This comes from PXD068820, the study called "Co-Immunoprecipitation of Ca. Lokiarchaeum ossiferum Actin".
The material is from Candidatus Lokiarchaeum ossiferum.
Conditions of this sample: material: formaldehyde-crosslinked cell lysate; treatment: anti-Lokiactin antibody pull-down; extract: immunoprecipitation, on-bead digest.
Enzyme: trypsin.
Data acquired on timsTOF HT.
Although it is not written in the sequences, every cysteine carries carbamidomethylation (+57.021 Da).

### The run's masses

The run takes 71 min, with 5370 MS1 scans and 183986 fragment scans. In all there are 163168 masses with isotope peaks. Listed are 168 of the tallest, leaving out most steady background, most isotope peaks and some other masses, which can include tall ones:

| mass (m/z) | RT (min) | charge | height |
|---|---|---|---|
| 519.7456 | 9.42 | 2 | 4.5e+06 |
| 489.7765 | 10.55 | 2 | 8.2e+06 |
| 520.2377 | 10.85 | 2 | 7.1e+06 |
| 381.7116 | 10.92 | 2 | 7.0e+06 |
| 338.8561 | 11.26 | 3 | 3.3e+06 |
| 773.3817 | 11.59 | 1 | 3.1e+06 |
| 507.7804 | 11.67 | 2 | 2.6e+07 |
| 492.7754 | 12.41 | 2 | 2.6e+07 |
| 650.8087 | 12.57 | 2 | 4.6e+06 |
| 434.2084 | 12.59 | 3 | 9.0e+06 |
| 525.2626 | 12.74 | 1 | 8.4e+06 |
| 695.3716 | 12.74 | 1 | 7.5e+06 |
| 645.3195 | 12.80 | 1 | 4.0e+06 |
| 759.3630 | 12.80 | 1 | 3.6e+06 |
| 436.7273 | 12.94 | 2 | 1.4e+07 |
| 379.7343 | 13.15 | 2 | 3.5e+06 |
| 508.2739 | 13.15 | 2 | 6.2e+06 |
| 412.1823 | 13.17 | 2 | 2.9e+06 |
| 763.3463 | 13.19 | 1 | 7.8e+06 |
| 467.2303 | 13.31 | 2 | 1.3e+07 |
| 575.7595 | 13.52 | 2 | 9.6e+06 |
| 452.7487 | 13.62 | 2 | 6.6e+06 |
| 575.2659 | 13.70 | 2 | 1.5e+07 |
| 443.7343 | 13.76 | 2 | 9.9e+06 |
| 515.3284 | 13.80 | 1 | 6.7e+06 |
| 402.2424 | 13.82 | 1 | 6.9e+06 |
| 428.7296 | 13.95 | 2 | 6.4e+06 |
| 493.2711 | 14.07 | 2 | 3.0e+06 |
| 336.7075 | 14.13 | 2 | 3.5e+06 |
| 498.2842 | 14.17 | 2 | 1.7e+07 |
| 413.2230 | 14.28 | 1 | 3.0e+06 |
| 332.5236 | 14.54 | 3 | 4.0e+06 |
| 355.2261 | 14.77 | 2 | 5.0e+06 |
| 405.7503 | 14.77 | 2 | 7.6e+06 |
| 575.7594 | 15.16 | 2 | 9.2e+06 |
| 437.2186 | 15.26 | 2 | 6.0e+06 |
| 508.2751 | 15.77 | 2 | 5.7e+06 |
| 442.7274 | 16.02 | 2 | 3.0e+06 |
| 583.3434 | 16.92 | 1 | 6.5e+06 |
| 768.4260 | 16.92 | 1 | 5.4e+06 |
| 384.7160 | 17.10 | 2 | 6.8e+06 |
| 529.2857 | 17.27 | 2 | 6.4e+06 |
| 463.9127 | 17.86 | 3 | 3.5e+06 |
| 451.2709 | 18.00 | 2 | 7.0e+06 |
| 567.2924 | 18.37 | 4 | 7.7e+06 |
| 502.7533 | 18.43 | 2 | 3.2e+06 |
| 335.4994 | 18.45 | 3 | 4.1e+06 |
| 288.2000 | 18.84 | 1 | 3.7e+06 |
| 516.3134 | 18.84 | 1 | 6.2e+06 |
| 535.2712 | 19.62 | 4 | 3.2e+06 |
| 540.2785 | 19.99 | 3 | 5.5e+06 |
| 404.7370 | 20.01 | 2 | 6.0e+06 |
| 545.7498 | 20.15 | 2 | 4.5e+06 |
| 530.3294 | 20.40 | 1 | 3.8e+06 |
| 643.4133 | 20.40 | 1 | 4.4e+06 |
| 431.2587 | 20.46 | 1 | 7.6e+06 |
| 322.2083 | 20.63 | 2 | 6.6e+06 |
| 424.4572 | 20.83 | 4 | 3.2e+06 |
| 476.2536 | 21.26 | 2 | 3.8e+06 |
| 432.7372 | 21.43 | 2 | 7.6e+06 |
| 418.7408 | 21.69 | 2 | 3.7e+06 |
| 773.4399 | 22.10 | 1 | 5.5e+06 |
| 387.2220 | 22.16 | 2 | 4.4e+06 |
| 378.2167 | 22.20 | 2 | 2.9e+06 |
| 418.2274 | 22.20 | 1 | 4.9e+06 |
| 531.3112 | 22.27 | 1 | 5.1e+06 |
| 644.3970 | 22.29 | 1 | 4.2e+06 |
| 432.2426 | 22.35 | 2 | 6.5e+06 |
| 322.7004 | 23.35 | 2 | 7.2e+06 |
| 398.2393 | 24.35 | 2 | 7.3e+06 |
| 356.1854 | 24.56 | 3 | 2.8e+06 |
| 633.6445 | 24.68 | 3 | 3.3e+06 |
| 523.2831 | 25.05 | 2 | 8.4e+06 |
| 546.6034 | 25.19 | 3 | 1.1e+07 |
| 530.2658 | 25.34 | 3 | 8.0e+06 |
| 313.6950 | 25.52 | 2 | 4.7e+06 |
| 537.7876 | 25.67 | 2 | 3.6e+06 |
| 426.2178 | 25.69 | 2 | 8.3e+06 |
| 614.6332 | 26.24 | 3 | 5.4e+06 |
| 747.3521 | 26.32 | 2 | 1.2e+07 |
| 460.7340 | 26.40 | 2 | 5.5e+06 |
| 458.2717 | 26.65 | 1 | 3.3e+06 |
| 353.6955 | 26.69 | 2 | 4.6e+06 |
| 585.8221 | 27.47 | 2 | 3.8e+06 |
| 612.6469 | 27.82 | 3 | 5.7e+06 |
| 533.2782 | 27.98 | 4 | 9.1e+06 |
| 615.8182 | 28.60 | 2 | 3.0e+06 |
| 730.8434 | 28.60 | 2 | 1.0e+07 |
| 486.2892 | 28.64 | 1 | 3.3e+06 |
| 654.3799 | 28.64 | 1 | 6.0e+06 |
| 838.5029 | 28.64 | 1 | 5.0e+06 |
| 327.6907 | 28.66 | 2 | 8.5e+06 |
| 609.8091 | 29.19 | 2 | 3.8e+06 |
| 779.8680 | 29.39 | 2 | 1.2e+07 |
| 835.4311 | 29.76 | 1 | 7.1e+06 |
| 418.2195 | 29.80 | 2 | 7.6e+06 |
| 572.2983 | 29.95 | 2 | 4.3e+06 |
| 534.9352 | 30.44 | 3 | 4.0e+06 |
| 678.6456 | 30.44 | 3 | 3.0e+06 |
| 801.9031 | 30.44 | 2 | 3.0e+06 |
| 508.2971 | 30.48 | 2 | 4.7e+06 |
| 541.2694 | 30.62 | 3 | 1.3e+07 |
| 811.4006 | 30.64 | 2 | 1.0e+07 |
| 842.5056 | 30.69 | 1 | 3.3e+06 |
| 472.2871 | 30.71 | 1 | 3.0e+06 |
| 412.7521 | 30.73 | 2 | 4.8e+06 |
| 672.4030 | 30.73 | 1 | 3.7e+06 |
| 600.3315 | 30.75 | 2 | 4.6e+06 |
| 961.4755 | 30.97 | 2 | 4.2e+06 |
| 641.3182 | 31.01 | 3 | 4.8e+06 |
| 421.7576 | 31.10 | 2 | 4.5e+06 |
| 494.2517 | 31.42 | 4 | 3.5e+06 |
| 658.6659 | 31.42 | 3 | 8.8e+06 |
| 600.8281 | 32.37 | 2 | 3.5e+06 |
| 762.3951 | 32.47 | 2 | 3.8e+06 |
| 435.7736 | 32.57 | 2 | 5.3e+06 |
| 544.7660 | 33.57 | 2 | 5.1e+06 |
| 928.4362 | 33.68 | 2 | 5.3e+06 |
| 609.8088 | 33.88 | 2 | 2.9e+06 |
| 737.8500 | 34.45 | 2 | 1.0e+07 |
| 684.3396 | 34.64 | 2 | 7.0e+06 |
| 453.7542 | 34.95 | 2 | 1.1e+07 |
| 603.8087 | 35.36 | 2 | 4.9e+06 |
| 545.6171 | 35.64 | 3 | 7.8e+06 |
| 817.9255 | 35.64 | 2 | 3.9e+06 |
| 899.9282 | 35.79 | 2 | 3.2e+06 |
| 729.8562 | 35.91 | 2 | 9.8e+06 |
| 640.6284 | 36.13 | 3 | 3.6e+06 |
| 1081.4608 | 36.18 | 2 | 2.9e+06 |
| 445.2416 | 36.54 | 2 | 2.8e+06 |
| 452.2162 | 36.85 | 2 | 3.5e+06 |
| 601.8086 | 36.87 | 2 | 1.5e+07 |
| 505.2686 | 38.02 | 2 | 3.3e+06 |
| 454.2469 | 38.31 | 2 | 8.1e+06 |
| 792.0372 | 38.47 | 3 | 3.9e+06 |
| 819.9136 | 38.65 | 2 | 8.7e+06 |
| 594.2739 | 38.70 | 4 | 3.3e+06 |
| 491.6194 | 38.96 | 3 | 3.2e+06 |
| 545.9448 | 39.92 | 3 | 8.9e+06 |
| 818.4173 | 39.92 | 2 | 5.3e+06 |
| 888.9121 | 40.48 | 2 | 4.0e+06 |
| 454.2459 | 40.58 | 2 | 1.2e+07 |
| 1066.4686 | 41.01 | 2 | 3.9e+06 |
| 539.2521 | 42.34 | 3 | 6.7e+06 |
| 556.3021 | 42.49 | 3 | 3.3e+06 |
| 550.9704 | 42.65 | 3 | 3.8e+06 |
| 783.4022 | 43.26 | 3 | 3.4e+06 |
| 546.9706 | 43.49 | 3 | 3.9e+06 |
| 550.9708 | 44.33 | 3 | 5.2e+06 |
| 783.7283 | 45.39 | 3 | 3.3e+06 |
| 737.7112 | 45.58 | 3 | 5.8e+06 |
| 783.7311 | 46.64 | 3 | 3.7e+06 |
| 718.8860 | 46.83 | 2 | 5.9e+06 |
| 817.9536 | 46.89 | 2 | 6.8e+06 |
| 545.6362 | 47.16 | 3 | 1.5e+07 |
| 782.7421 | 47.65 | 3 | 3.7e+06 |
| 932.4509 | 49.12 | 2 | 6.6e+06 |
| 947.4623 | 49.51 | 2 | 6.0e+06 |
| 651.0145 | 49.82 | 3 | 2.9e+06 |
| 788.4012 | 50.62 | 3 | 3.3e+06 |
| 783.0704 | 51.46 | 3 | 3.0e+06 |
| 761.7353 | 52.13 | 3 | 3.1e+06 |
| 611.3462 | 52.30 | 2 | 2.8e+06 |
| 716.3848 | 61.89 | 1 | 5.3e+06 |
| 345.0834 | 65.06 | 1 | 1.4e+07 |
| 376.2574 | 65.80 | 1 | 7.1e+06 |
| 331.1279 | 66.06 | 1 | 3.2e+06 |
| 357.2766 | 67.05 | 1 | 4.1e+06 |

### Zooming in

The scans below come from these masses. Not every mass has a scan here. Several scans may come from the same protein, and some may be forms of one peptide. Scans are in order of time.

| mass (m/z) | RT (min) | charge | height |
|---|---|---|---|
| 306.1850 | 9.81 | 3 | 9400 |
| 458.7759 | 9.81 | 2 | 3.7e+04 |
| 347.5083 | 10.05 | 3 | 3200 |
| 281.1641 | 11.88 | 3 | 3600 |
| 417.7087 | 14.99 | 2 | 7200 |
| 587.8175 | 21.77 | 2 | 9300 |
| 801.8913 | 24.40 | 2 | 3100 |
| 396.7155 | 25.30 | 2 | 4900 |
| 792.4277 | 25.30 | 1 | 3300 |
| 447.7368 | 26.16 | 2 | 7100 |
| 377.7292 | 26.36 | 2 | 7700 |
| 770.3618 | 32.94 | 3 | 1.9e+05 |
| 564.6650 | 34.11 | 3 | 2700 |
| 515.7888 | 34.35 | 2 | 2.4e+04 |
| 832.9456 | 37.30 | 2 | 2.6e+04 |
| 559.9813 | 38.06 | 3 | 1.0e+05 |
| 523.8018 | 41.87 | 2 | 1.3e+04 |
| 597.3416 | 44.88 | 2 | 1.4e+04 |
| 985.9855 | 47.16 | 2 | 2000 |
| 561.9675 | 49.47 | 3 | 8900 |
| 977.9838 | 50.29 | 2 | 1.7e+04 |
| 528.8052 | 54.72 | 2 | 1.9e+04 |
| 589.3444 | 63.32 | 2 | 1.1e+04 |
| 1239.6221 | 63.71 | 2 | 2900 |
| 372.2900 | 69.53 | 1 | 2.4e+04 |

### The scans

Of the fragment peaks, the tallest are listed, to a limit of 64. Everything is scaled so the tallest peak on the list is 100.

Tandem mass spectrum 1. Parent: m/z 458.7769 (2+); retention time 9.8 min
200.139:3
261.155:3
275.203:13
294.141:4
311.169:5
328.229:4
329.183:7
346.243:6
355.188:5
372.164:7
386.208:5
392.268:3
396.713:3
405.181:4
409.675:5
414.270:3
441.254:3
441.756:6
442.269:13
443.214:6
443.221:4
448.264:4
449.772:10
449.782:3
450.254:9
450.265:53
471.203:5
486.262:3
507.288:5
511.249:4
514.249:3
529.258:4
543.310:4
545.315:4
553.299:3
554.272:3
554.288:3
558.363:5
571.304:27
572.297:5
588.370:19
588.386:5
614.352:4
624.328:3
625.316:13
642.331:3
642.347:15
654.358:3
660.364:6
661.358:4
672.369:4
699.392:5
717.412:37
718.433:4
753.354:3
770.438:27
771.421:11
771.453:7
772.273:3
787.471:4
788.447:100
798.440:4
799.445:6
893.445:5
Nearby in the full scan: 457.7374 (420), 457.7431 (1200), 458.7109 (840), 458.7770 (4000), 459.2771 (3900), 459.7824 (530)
Top candidate: KAELEAKK (0.99)
Explained peaks: y7+ 788.45, prec-NH3++ 450.27, y6+ 717.41, b7+ 770.44, b5+ 571.30, y5+ 588.37, b6+ 642.35, b6-NH3+ 625.32, b4+ 442.27, y2+ 275.20, y7-NH3+ 771.42, prec-H2O++ 449.77, b3+ 329.18, y3+ 346.24, internal-AELE 443.21, y7-NH3++ 386.21, b3-H2O+ 311.17, y6-H2O+ 699.39, a5+ 543.31, a6+ 614.35, b5-H2O+ 553.30, b6-H2O+ 624.33, b5-NH3+ 554.29, a4+ 414.27, b2+ 200.14

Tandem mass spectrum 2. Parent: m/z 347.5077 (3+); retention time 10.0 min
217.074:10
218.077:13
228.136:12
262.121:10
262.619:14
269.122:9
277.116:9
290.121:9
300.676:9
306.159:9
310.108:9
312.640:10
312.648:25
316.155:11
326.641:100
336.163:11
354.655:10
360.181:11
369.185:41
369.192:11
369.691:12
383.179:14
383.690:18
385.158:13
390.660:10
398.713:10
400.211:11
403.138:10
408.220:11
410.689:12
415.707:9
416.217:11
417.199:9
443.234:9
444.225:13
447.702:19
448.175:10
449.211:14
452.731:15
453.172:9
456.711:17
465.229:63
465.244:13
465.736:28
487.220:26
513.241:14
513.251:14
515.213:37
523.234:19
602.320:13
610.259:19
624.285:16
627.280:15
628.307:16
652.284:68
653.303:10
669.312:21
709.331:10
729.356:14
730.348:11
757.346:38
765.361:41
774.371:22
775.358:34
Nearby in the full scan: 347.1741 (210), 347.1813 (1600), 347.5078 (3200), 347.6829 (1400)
Top candidate: unknown

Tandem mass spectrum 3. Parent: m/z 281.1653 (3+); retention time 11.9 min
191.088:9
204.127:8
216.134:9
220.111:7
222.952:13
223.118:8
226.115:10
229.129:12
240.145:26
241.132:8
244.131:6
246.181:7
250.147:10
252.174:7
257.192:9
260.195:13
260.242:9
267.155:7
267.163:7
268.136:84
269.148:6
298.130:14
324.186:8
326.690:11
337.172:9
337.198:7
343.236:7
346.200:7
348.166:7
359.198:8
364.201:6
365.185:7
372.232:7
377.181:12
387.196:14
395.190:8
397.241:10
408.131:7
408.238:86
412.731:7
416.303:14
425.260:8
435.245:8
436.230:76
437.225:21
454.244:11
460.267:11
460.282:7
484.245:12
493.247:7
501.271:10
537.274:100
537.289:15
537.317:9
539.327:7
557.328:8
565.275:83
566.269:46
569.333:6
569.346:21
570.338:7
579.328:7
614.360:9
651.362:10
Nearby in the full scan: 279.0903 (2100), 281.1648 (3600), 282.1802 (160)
Top candidate: QRPAEIK (0.80) / anything else (0.20)
Explained peaks: b2-NH3+ 268.14, b5-NH3+ 565.28, b4-NH3+ 436.23, y2+ 260.20, internal-RPAE 454.24, y5+ 557.33, b4-H2O+ 435.25, b2-H2O+ 267.16, y4+ 460.28, y5-H2O+ 539.33

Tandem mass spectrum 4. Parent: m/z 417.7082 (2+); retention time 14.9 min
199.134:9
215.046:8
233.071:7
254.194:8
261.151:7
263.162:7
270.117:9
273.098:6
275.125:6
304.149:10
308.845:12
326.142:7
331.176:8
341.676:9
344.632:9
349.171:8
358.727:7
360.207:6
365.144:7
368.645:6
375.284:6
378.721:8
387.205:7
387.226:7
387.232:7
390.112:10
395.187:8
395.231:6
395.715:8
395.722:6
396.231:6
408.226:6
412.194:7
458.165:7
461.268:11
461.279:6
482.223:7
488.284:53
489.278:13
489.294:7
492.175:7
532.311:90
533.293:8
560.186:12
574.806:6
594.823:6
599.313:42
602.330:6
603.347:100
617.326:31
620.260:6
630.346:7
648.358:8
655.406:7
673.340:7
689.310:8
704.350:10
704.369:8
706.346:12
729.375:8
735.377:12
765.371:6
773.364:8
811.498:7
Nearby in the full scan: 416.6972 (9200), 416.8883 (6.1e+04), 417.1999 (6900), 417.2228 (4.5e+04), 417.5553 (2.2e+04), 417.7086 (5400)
Top candidate: ACAASIGGK (0.98)
Explained peaks: y7+ 603.35, y6+ 532.31, y5+ 461.27, y3+ 261.15

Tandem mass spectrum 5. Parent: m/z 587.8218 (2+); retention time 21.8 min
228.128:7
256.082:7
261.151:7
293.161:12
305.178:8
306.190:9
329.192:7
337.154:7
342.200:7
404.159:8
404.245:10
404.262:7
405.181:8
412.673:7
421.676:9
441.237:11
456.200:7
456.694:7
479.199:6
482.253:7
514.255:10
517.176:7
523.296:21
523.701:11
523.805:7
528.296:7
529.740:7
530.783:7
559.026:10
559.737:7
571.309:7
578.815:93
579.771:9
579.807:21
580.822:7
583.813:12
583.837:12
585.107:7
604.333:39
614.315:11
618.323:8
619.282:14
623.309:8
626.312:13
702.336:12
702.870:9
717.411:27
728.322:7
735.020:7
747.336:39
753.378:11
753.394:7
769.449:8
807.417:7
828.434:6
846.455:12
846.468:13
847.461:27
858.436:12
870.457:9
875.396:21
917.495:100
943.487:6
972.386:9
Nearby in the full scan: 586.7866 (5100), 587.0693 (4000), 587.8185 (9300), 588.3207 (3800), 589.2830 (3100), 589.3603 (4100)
Top candidate: EKAELEAVASK (0.98)
Explained peaks: y9+ 917.50, prec-H2O++ 578.82, y6+ 604.33, y7+ 717.41, y10++ 523.30, y8+ 846.46, b7-H2O+ 753.38, y4+ 404.25, b8+ 870.46, y3+ 305.18, b5+ 571.31, y8-H2O+ 828.43

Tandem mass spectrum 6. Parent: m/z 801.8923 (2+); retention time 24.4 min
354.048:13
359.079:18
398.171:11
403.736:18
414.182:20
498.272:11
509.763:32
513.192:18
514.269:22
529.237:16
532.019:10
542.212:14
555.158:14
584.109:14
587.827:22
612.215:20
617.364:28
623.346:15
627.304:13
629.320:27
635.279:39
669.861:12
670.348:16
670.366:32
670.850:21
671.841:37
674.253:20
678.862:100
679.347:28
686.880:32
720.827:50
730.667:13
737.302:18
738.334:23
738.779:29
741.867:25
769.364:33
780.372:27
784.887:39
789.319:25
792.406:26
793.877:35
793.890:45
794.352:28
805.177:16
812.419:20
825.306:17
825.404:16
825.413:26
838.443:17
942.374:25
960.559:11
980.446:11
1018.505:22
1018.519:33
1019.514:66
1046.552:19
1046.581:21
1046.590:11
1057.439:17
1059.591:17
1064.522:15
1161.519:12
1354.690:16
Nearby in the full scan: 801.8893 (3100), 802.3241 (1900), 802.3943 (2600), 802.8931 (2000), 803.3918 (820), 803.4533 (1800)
Top candidate: unidentified

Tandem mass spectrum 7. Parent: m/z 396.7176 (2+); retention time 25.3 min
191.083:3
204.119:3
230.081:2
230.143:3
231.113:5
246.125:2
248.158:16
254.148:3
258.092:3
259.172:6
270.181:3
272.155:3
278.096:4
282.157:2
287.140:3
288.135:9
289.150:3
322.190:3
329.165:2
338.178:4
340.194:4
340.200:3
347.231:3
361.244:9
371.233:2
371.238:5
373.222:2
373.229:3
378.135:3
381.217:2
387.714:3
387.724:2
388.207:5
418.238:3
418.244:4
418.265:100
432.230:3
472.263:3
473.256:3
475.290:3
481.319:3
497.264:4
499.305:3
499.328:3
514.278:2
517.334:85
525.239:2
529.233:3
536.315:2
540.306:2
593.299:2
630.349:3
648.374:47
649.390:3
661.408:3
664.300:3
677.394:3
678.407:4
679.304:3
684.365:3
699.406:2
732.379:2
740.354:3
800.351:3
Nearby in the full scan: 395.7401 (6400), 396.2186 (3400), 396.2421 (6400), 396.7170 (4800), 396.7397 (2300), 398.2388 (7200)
Top candidate: GSMVGLTK (0.99)
Explained peaks: y4+ 418.27, y5+ 517.33, y6+ 648.37, y2+ 248.16, y3+ 361.24, internal-MVG 288.14, y5++ 259.17, prec-NH3++ 388.21, b3-H2O+ 258.09, y5-H2O+ 499.33, prec-H2O++ 387.71, internal-VGL 270.18

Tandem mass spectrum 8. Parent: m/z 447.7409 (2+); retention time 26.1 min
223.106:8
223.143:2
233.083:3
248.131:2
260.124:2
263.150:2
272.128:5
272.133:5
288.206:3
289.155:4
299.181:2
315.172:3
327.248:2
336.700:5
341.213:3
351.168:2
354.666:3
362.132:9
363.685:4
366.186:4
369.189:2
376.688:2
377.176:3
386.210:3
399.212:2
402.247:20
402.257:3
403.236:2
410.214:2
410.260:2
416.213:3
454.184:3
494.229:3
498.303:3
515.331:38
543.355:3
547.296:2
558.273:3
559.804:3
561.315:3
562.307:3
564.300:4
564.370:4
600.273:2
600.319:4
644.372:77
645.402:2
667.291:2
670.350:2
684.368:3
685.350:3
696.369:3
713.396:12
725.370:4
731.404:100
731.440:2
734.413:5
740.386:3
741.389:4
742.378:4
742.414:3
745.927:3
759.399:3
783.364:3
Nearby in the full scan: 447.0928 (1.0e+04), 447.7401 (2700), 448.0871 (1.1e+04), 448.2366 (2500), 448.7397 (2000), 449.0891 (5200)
Top candidate: no peptide assigned

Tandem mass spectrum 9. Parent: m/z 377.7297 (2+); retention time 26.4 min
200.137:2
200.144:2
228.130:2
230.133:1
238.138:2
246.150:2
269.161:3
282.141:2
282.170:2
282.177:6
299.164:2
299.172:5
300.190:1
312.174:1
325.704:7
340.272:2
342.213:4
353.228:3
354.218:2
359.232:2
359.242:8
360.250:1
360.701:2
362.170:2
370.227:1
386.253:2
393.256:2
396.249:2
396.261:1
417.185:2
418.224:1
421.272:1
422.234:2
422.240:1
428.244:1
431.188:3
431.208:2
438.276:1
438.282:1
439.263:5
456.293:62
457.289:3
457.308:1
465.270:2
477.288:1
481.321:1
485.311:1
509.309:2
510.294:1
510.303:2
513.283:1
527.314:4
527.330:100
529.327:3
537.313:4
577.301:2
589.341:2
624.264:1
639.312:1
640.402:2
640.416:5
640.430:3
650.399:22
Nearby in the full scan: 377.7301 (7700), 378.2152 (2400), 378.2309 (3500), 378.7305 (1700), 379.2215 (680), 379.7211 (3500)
Top candidate: NIAPLAR (0.99)
Explained peaks: y5+ 527.33, y4+ 456.29, y3+ 359.24, b3+ 299.17, y4-NH3+ 439.26, y6+ 640.42, y3-NH3+ 342.21, a2+ 200.14, b5+ 509.31, y5-NH3+ 510.30, b3-NH3+ 282.14, y4-H2O+ 438.28

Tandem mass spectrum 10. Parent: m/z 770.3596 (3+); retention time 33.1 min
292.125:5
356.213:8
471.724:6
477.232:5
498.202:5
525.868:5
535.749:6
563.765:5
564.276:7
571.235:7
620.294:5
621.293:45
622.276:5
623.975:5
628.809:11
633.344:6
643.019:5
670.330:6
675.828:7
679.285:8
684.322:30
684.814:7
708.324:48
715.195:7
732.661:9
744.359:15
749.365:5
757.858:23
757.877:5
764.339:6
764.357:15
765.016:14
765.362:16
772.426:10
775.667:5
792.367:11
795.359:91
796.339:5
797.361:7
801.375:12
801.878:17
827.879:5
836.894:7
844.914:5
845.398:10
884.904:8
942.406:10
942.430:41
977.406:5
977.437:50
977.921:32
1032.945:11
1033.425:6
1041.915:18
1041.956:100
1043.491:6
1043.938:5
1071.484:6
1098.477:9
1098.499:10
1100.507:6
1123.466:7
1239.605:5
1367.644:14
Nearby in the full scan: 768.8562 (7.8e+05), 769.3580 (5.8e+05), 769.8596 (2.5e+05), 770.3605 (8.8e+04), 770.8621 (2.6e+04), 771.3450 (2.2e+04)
Top candidate: LLEGEDAHLSSSQFSSGSQSSR (0.90)
Explained peaks: y20++ 1041.96, y8+ 795.36, y19++ 977.44, y7+ 708.32, y6+ 621.29, y9+ 942.43, b13++ 684.32, b14++ 757.86, b15++ iso1 801.88, prec-H2O+++ 764.36, b13+ 1367.64, b15++ 801.38, b15-H2O++ 792.37, y20-H2O++ 1032.95, y21++ 1098.50, y21+++ 732.66, b3+ 356.21, y5+ 564.28, y9++ 471.72, y10++ 535.75, y20-NH3++ 1033.43, y4+ 477.23, b12+ 1239.61, b12++ 620.29

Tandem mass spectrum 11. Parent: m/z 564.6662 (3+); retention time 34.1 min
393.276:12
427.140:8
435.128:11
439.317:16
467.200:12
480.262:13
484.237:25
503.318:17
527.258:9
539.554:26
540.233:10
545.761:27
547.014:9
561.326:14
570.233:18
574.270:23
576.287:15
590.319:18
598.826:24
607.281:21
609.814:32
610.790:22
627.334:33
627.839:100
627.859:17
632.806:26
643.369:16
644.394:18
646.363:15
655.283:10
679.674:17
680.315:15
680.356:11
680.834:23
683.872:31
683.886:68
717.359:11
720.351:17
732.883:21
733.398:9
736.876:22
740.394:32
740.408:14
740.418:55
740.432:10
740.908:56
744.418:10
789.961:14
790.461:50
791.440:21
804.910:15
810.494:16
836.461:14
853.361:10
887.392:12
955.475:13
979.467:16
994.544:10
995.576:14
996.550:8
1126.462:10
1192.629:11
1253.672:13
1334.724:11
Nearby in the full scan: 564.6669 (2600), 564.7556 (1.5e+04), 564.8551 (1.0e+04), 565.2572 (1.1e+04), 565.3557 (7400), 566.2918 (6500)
Top candidate: IVIIGSNGQLGHDIKK (0.99)
Explained peaks: y14++ 740.42, y12++ 627.33, y13++ 683.87, y11++ 598.83, y11-NH3++ 590.32, y4+ 503.32, y7+ 810.49, b10+ 995.58, y15++ 789.96, y12+ 1253.67

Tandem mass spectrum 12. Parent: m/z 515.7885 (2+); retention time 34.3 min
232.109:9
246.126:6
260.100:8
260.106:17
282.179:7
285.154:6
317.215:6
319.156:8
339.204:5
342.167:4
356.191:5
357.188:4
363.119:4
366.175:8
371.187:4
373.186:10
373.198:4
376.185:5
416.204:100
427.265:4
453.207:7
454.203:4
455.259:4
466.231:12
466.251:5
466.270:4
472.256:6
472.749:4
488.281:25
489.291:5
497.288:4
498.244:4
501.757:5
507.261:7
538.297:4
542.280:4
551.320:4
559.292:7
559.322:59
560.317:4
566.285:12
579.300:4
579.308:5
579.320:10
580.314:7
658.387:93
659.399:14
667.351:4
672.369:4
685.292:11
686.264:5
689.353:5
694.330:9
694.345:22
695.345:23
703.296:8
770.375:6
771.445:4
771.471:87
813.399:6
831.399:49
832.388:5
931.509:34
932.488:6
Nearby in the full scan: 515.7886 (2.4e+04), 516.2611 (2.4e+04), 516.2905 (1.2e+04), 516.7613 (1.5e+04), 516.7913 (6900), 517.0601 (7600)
Top candidate: VCLVAGNLGK (0.99)
Explained peaks: y7+ 658.39, y8+ 771.47, y6+ 559.32, y9+ 931.51, y5+ 488.28, b2+ 260.11, b3+ 373.19, a2+ 232.11, internal-GNL 285.15, y3+ 317.22, b4+ 472.26, internal-AGNL 356.19, y9++ 466.25

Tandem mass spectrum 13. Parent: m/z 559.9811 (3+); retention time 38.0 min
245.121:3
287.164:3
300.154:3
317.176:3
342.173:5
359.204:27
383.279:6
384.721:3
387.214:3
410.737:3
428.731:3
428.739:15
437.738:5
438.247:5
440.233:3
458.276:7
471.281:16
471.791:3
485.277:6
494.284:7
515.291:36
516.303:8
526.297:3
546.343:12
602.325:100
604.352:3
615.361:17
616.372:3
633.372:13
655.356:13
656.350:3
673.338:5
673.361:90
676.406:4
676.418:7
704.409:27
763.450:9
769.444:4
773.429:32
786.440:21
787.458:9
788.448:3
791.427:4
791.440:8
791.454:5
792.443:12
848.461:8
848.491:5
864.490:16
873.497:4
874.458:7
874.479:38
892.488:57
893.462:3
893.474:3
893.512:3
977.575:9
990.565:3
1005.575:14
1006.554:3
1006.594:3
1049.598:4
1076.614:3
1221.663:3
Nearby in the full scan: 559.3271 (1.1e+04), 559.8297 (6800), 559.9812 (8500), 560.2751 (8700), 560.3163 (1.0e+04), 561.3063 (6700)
Top candidate: GLIYRTSTLASGVPSR (0.75) / anything else (0.25)
Explained peaks: y6+ 602.33, y7+ 673.36, b8+ 892.49, b8-H2O+ 874.48, y5+ 515.29, b7-H2O+ 773.43, b6+ 704.41, y3+ 359.20, y8+ 786.44, a8+ 864.49, b9+ 1005.58, y7-H2O+ 655.36, internal-LIYR 546.34, a9+ 977.58, a7+ 763.45, b7+ 791.44, y4+ 458.28, b9-H2O++ 494.28, a6+ 676.42, y3-NH3+ 342.17, b8-H2O++ 437.74, y2-NH3+ 245.12, y8-H2O++ 384.72, b10+ 1076.61, b7-H2O++ 387.21

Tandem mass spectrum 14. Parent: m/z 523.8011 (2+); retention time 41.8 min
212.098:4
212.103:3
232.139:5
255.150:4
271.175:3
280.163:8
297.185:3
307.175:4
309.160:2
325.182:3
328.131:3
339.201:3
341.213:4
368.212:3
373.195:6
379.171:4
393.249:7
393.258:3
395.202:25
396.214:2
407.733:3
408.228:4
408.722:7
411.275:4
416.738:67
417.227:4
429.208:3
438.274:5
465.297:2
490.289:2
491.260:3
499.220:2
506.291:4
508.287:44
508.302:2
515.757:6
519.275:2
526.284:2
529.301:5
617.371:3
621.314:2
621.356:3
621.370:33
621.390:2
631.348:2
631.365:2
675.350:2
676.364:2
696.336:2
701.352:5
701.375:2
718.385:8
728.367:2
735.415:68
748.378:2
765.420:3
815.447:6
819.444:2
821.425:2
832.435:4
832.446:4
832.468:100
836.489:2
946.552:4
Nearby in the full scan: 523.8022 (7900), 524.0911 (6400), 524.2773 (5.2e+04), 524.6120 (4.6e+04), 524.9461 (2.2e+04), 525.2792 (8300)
Top candidate: TLPNIIYGR (0.99)
Explained peaks: y7+ 832.47, y6+ 735.42, y7++ 416.74, y4+ 508.29, y5+ 621.37, y3+ 395.20, y6-NH3+ 718.39, y7-NH3+ 815.45, y2+ 232.14, internal-LPNI 438.27, b4-H2O+ 408.23, internal-PN 212.10, y4-NH3+ 491.26, y6++ 368.21

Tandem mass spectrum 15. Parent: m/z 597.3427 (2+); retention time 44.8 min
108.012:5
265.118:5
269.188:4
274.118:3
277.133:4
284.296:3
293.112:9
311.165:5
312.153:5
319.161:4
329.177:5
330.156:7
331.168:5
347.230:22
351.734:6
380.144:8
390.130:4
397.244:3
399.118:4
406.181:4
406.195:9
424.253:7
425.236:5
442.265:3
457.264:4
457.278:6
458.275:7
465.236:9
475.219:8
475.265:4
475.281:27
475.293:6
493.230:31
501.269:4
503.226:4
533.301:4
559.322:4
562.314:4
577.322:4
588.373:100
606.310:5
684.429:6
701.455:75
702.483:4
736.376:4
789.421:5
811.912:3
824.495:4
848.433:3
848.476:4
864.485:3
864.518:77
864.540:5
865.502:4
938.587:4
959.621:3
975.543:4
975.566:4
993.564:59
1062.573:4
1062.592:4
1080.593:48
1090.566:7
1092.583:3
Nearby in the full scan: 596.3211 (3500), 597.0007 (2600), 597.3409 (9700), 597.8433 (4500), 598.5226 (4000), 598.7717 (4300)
Top candidate: LSEYIIQSLK (0.99)
Explained peaks: y5+ 588.37, y7+ 864.52, y6+ 701.46, y8+ 993.56, y9+ 1080.59, b4+ 493.23, y3+ 347.23, a4+ 465.24, internal-EY 293.11, internal-EYI 406.20, internal-SEY 380.14, b4-H2O+ 475.22, y7-NH3++ 424.25, y4+ 475.29, y6-NH3+ 684.43, y4-H2O+ 457.28, b3-H2O+ 312.15, internal-EY-CO 265.12, b5+ 606.31, y9-H2O+ 1062.59, y8-H2O+ 975.54, internal-IIQS 442.27

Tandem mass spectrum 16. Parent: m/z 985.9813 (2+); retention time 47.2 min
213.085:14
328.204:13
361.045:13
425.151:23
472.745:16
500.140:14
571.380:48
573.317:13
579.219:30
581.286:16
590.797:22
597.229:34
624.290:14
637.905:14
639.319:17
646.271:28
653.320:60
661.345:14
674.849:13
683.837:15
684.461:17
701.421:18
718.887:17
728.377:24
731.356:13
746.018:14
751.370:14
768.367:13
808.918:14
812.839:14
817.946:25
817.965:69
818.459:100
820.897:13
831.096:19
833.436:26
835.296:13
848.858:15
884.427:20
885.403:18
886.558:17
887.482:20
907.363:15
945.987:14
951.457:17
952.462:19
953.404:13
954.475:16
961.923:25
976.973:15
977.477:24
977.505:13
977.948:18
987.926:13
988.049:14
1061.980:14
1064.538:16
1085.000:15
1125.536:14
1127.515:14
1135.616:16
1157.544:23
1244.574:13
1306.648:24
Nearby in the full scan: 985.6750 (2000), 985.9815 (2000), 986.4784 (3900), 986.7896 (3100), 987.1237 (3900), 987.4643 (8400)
Top candidate: NYM(+15.99)ATQTEMSNLPLTIK (0.90)
Explained peaks: y5+ 571.38, b5+ 597.23, b5-H2O+ 579.22, prec-NH3++ 977.48, b3+ 425.15, y6+ 684.46, prec-H2O++ 976.97, y10++ 573.32

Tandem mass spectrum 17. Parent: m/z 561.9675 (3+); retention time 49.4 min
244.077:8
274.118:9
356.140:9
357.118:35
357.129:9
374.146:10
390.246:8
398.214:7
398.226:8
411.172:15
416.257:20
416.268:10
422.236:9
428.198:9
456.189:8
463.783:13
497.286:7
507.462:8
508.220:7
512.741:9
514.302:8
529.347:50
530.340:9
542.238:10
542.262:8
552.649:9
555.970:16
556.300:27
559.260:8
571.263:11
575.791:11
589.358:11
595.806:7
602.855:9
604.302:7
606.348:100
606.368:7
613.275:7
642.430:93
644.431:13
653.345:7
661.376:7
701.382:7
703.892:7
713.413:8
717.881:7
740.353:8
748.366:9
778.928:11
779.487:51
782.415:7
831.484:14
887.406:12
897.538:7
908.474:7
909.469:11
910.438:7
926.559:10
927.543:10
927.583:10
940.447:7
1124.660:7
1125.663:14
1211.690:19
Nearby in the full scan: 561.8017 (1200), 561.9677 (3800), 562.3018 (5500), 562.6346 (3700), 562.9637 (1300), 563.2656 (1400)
Top candidate: QMNVSPTFHLLAAVR (0.99)
Explained peaks: y11++ 606.35, y6+ 642.43, y7+ 779.49, y5+ 529.35, b3-NH3+ 357.12, prec-NH3+++ 556.30, y4+ 416.26, y11+ 1211.69, prec-H2O+++ 555.97, y8++ 463.78, b8-H2O+ 887.41, b5-H2O+ 542.24, b3+ 374.15, y8+ 926.56, b3-H2O+ 356.14, b9-H2O++ 512.74, y7++ 390.25, y9++ 514.30, b4-NH3+ 456.19, y13-H2O++ 703.89, y10+ 1124.66

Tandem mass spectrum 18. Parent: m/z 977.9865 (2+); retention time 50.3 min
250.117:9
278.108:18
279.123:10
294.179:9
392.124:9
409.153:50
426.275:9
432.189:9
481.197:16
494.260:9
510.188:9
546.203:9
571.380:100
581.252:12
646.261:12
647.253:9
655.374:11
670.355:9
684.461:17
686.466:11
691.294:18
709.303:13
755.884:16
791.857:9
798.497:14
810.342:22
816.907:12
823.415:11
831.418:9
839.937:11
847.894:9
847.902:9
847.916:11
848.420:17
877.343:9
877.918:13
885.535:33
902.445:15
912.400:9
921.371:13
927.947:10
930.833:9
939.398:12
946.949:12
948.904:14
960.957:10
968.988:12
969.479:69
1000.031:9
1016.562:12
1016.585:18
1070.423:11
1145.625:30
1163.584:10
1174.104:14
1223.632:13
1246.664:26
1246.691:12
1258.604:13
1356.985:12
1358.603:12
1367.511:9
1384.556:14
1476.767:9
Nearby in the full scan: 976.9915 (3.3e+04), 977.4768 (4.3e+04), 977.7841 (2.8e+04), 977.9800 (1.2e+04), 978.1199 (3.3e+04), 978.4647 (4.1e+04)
Compared with scan 16, this peptide measures about 15.99 Da lighter. The peaks in common include that scan's y5+ and y6+. Shifted by that mass: that scan's b3+ to 409.15.
Top candidate: NYMATQTEMSNLPLTIK (0.99)
Explained peaks: y5+ 571.38, prec-NH3++ 969.48, b3+ 409.15, y8+ 885.54, y10+ 1145.63, y11+ 1246.66, b7+ 810.34, b2+ 278.11, y9+ 1016.59, b6-H2O+ 691.29, y6+ 684.46, y7+ 798.50, b8-H2O+ 921.37, b6+ 709.30, prec-H2O++ 968.99, b8+ 939.40, b9+ 1070.42, internal-MATQ 432.19, a2+ 250.12, b3-NH3+ 392.12

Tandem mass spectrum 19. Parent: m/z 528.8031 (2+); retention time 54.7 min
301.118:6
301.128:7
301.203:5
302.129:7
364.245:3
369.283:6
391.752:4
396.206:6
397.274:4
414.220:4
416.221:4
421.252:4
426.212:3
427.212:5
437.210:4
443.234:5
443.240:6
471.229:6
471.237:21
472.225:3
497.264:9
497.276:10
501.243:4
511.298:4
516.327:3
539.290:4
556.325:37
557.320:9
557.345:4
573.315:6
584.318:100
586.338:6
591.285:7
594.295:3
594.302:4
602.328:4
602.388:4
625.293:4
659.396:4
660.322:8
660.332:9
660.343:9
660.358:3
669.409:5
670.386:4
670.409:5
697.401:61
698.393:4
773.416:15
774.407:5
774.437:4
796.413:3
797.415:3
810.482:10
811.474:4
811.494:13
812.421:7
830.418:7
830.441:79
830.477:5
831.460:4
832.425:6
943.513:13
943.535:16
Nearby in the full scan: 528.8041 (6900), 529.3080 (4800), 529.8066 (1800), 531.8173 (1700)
Top candidate: ILGLYHLID (0.99)
Explained peaks: y7+ 830.44, b6+ 697.40, y8+ 943.54, y6+ 773.42, y4+ 497.28, b7+ 810.48, y5+ 660.33, y7-H2O+ 812.42, a4+ 369.28, a6+ 669.41, b4+ 397.27

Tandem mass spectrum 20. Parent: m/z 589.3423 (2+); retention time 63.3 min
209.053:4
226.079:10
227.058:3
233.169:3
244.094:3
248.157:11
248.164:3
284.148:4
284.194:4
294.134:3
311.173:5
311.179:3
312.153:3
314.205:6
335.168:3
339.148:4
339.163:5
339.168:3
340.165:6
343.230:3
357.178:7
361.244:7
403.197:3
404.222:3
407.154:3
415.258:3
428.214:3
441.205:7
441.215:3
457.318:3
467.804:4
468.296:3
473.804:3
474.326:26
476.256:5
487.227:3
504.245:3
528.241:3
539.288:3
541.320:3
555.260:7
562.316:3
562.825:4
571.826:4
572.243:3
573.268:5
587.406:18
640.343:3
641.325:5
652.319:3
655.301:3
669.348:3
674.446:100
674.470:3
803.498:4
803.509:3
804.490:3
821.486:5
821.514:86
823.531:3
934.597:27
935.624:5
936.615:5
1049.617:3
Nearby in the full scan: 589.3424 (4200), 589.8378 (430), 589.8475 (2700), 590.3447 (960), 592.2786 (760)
Top candidate: ENLFSLILTK (0.99)
Explained peaks: y6+ 674.45, y7+ 821.51, y8+ 934.60, y4+ 474.33, y5+ 587.41, y2+ 248.16, b2-H2O+ 226.08, y3+ 361.24, b3+ 357.18, internal-SLI 314.21, b5-H2O+ 573.27, y8++ 467.80, y7-H2O+ 803.50, b4-NH3+ 487.23, y3-H2O+ 343.23, y7-NH3+ 804.49, b2+ 244.09, b3-H2O+ 339.17, b4+ 504.25

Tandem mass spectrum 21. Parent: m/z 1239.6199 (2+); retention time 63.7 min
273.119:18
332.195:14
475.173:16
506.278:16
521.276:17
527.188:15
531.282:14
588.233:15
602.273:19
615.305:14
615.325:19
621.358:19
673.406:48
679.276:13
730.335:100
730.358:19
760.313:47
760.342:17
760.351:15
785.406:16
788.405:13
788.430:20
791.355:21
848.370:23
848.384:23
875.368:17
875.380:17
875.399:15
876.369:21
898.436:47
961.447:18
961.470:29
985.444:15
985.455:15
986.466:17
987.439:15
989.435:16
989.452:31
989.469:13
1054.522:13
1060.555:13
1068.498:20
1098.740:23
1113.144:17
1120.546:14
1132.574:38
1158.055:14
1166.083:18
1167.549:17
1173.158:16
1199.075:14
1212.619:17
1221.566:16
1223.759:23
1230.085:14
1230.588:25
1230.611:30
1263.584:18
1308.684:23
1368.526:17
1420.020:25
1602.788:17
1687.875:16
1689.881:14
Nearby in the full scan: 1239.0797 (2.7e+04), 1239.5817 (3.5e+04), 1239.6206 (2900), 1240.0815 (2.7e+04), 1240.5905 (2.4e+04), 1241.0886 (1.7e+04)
Top candidate: FLASDDAAGITGQVMNVDGGLWLK (0.90)
Explained peaks: y6+ 673.41, y10+ 1132.57, prec-H2O++ 1230.61, b10+ 961.47, b13-NH3+ 1230.59, b9+ 848.38, b8+ 791.36, y7+ 788.43, y23++ 1166.08, y16+ 1687.88, b3+ 332.20

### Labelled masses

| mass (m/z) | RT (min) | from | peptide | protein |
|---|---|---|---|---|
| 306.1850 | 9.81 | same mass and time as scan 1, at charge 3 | KAELEAKK | Uncharacterized protein (A0ABY6HXX8) |
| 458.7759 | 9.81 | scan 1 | KAELEAKK | Uncharacterized protein (A0ABY6HXX8) |
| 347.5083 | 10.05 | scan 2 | unknown | - |
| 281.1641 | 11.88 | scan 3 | QRPAEIK (uncertain) | KRT14 of Homo sapiens (or a close relative), a contaminant, if the peptide is right |
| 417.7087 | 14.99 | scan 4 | ACAASIGGK | SDR family oxidoreductase (A0ABY6HND7) |
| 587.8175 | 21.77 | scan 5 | EKAELEAVASK | Uncharacterized protein (A0ABY6HXX8) |
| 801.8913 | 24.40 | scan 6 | unknown | - |
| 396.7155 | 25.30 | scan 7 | GSMVGLTK | SDR family oxidoreductase (A0ABY6HND7) |
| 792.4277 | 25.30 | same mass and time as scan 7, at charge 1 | GSMVGLTK | SDR family oxidoreductase (A0ABY6HND7) |
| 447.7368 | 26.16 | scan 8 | unknown | - |
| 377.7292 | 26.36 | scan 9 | NIAPLAR | SDR family oxidoreductase (A0ABY6HND7) |
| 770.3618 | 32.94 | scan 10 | LLEGEDAHLSSSQFSSGSQSSR | KRT14 of Homo sapiens (or a close relative), a contaminant |
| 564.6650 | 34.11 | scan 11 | IVIIGSNGQLGHDIKK | RmlD-like substrate binding domain-containing protein (A0ABY6HWZ3) |
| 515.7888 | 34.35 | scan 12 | VCLVAGNLGK | SDR family oxidoreductase (A0ABY6HND7) |
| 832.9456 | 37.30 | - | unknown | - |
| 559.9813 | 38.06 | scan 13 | GLIYRTSTLASGVPSR (uncertain) | - |
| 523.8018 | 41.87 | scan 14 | TLPNIIYGR | Uncharacterized protein (A0ABY6HXX8) |
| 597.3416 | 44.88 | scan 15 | LSEYIIQSLK | Uncharacterized protein (A0ABY6HXX8) |
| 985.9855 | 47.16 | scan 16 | NYM(+15.99)ATQTEMSNLPLTIK | SDR family oxidoreductase (A0ABY6HND7) |
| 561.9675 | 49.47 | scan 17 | QMNVSPTFHLLAAVR | SDR family oxidoreductase (A0ABY6HND7) |
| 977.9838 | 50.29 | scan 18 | NYMATQTEMSNLPLTIK | SDR family oxidoreductase (A0ABY6HND7) |
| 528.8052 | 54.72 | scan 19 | ILGLYHLID | Uncharacterized protein (A0ABY6HXX8) |
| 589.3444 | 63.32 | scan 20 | ENLFSLILTK | Uncharacterized protein (A0ABY6HXX8) |
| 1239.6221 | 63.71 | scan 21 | FLASDDAAGITGQVMNVDGGLWLK | SDR family oxidoreductase (A0ABY6HND7) |
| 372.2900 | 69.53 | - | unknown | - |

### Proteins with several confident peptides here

- Scans 1, 5, 14, 15, 19 and 20: 6 peptides of Uncharacterized protein (NEF87_004662, A0ABY6HXX8). These scans cover residues 35-42, 210-220, 287-296, 322-331, 391-399 and 423-431 of its 431 residues.
- Scans 4, 7, 9, 12, 16, 17, 18 and 21: 7 peptides of SDR family oxidoreductase (NEF87_001311, A0ABY6HND7). These scans cover residues 7-16, 53-61, 140-154, 193-200 and 235-282 of its 285 residues.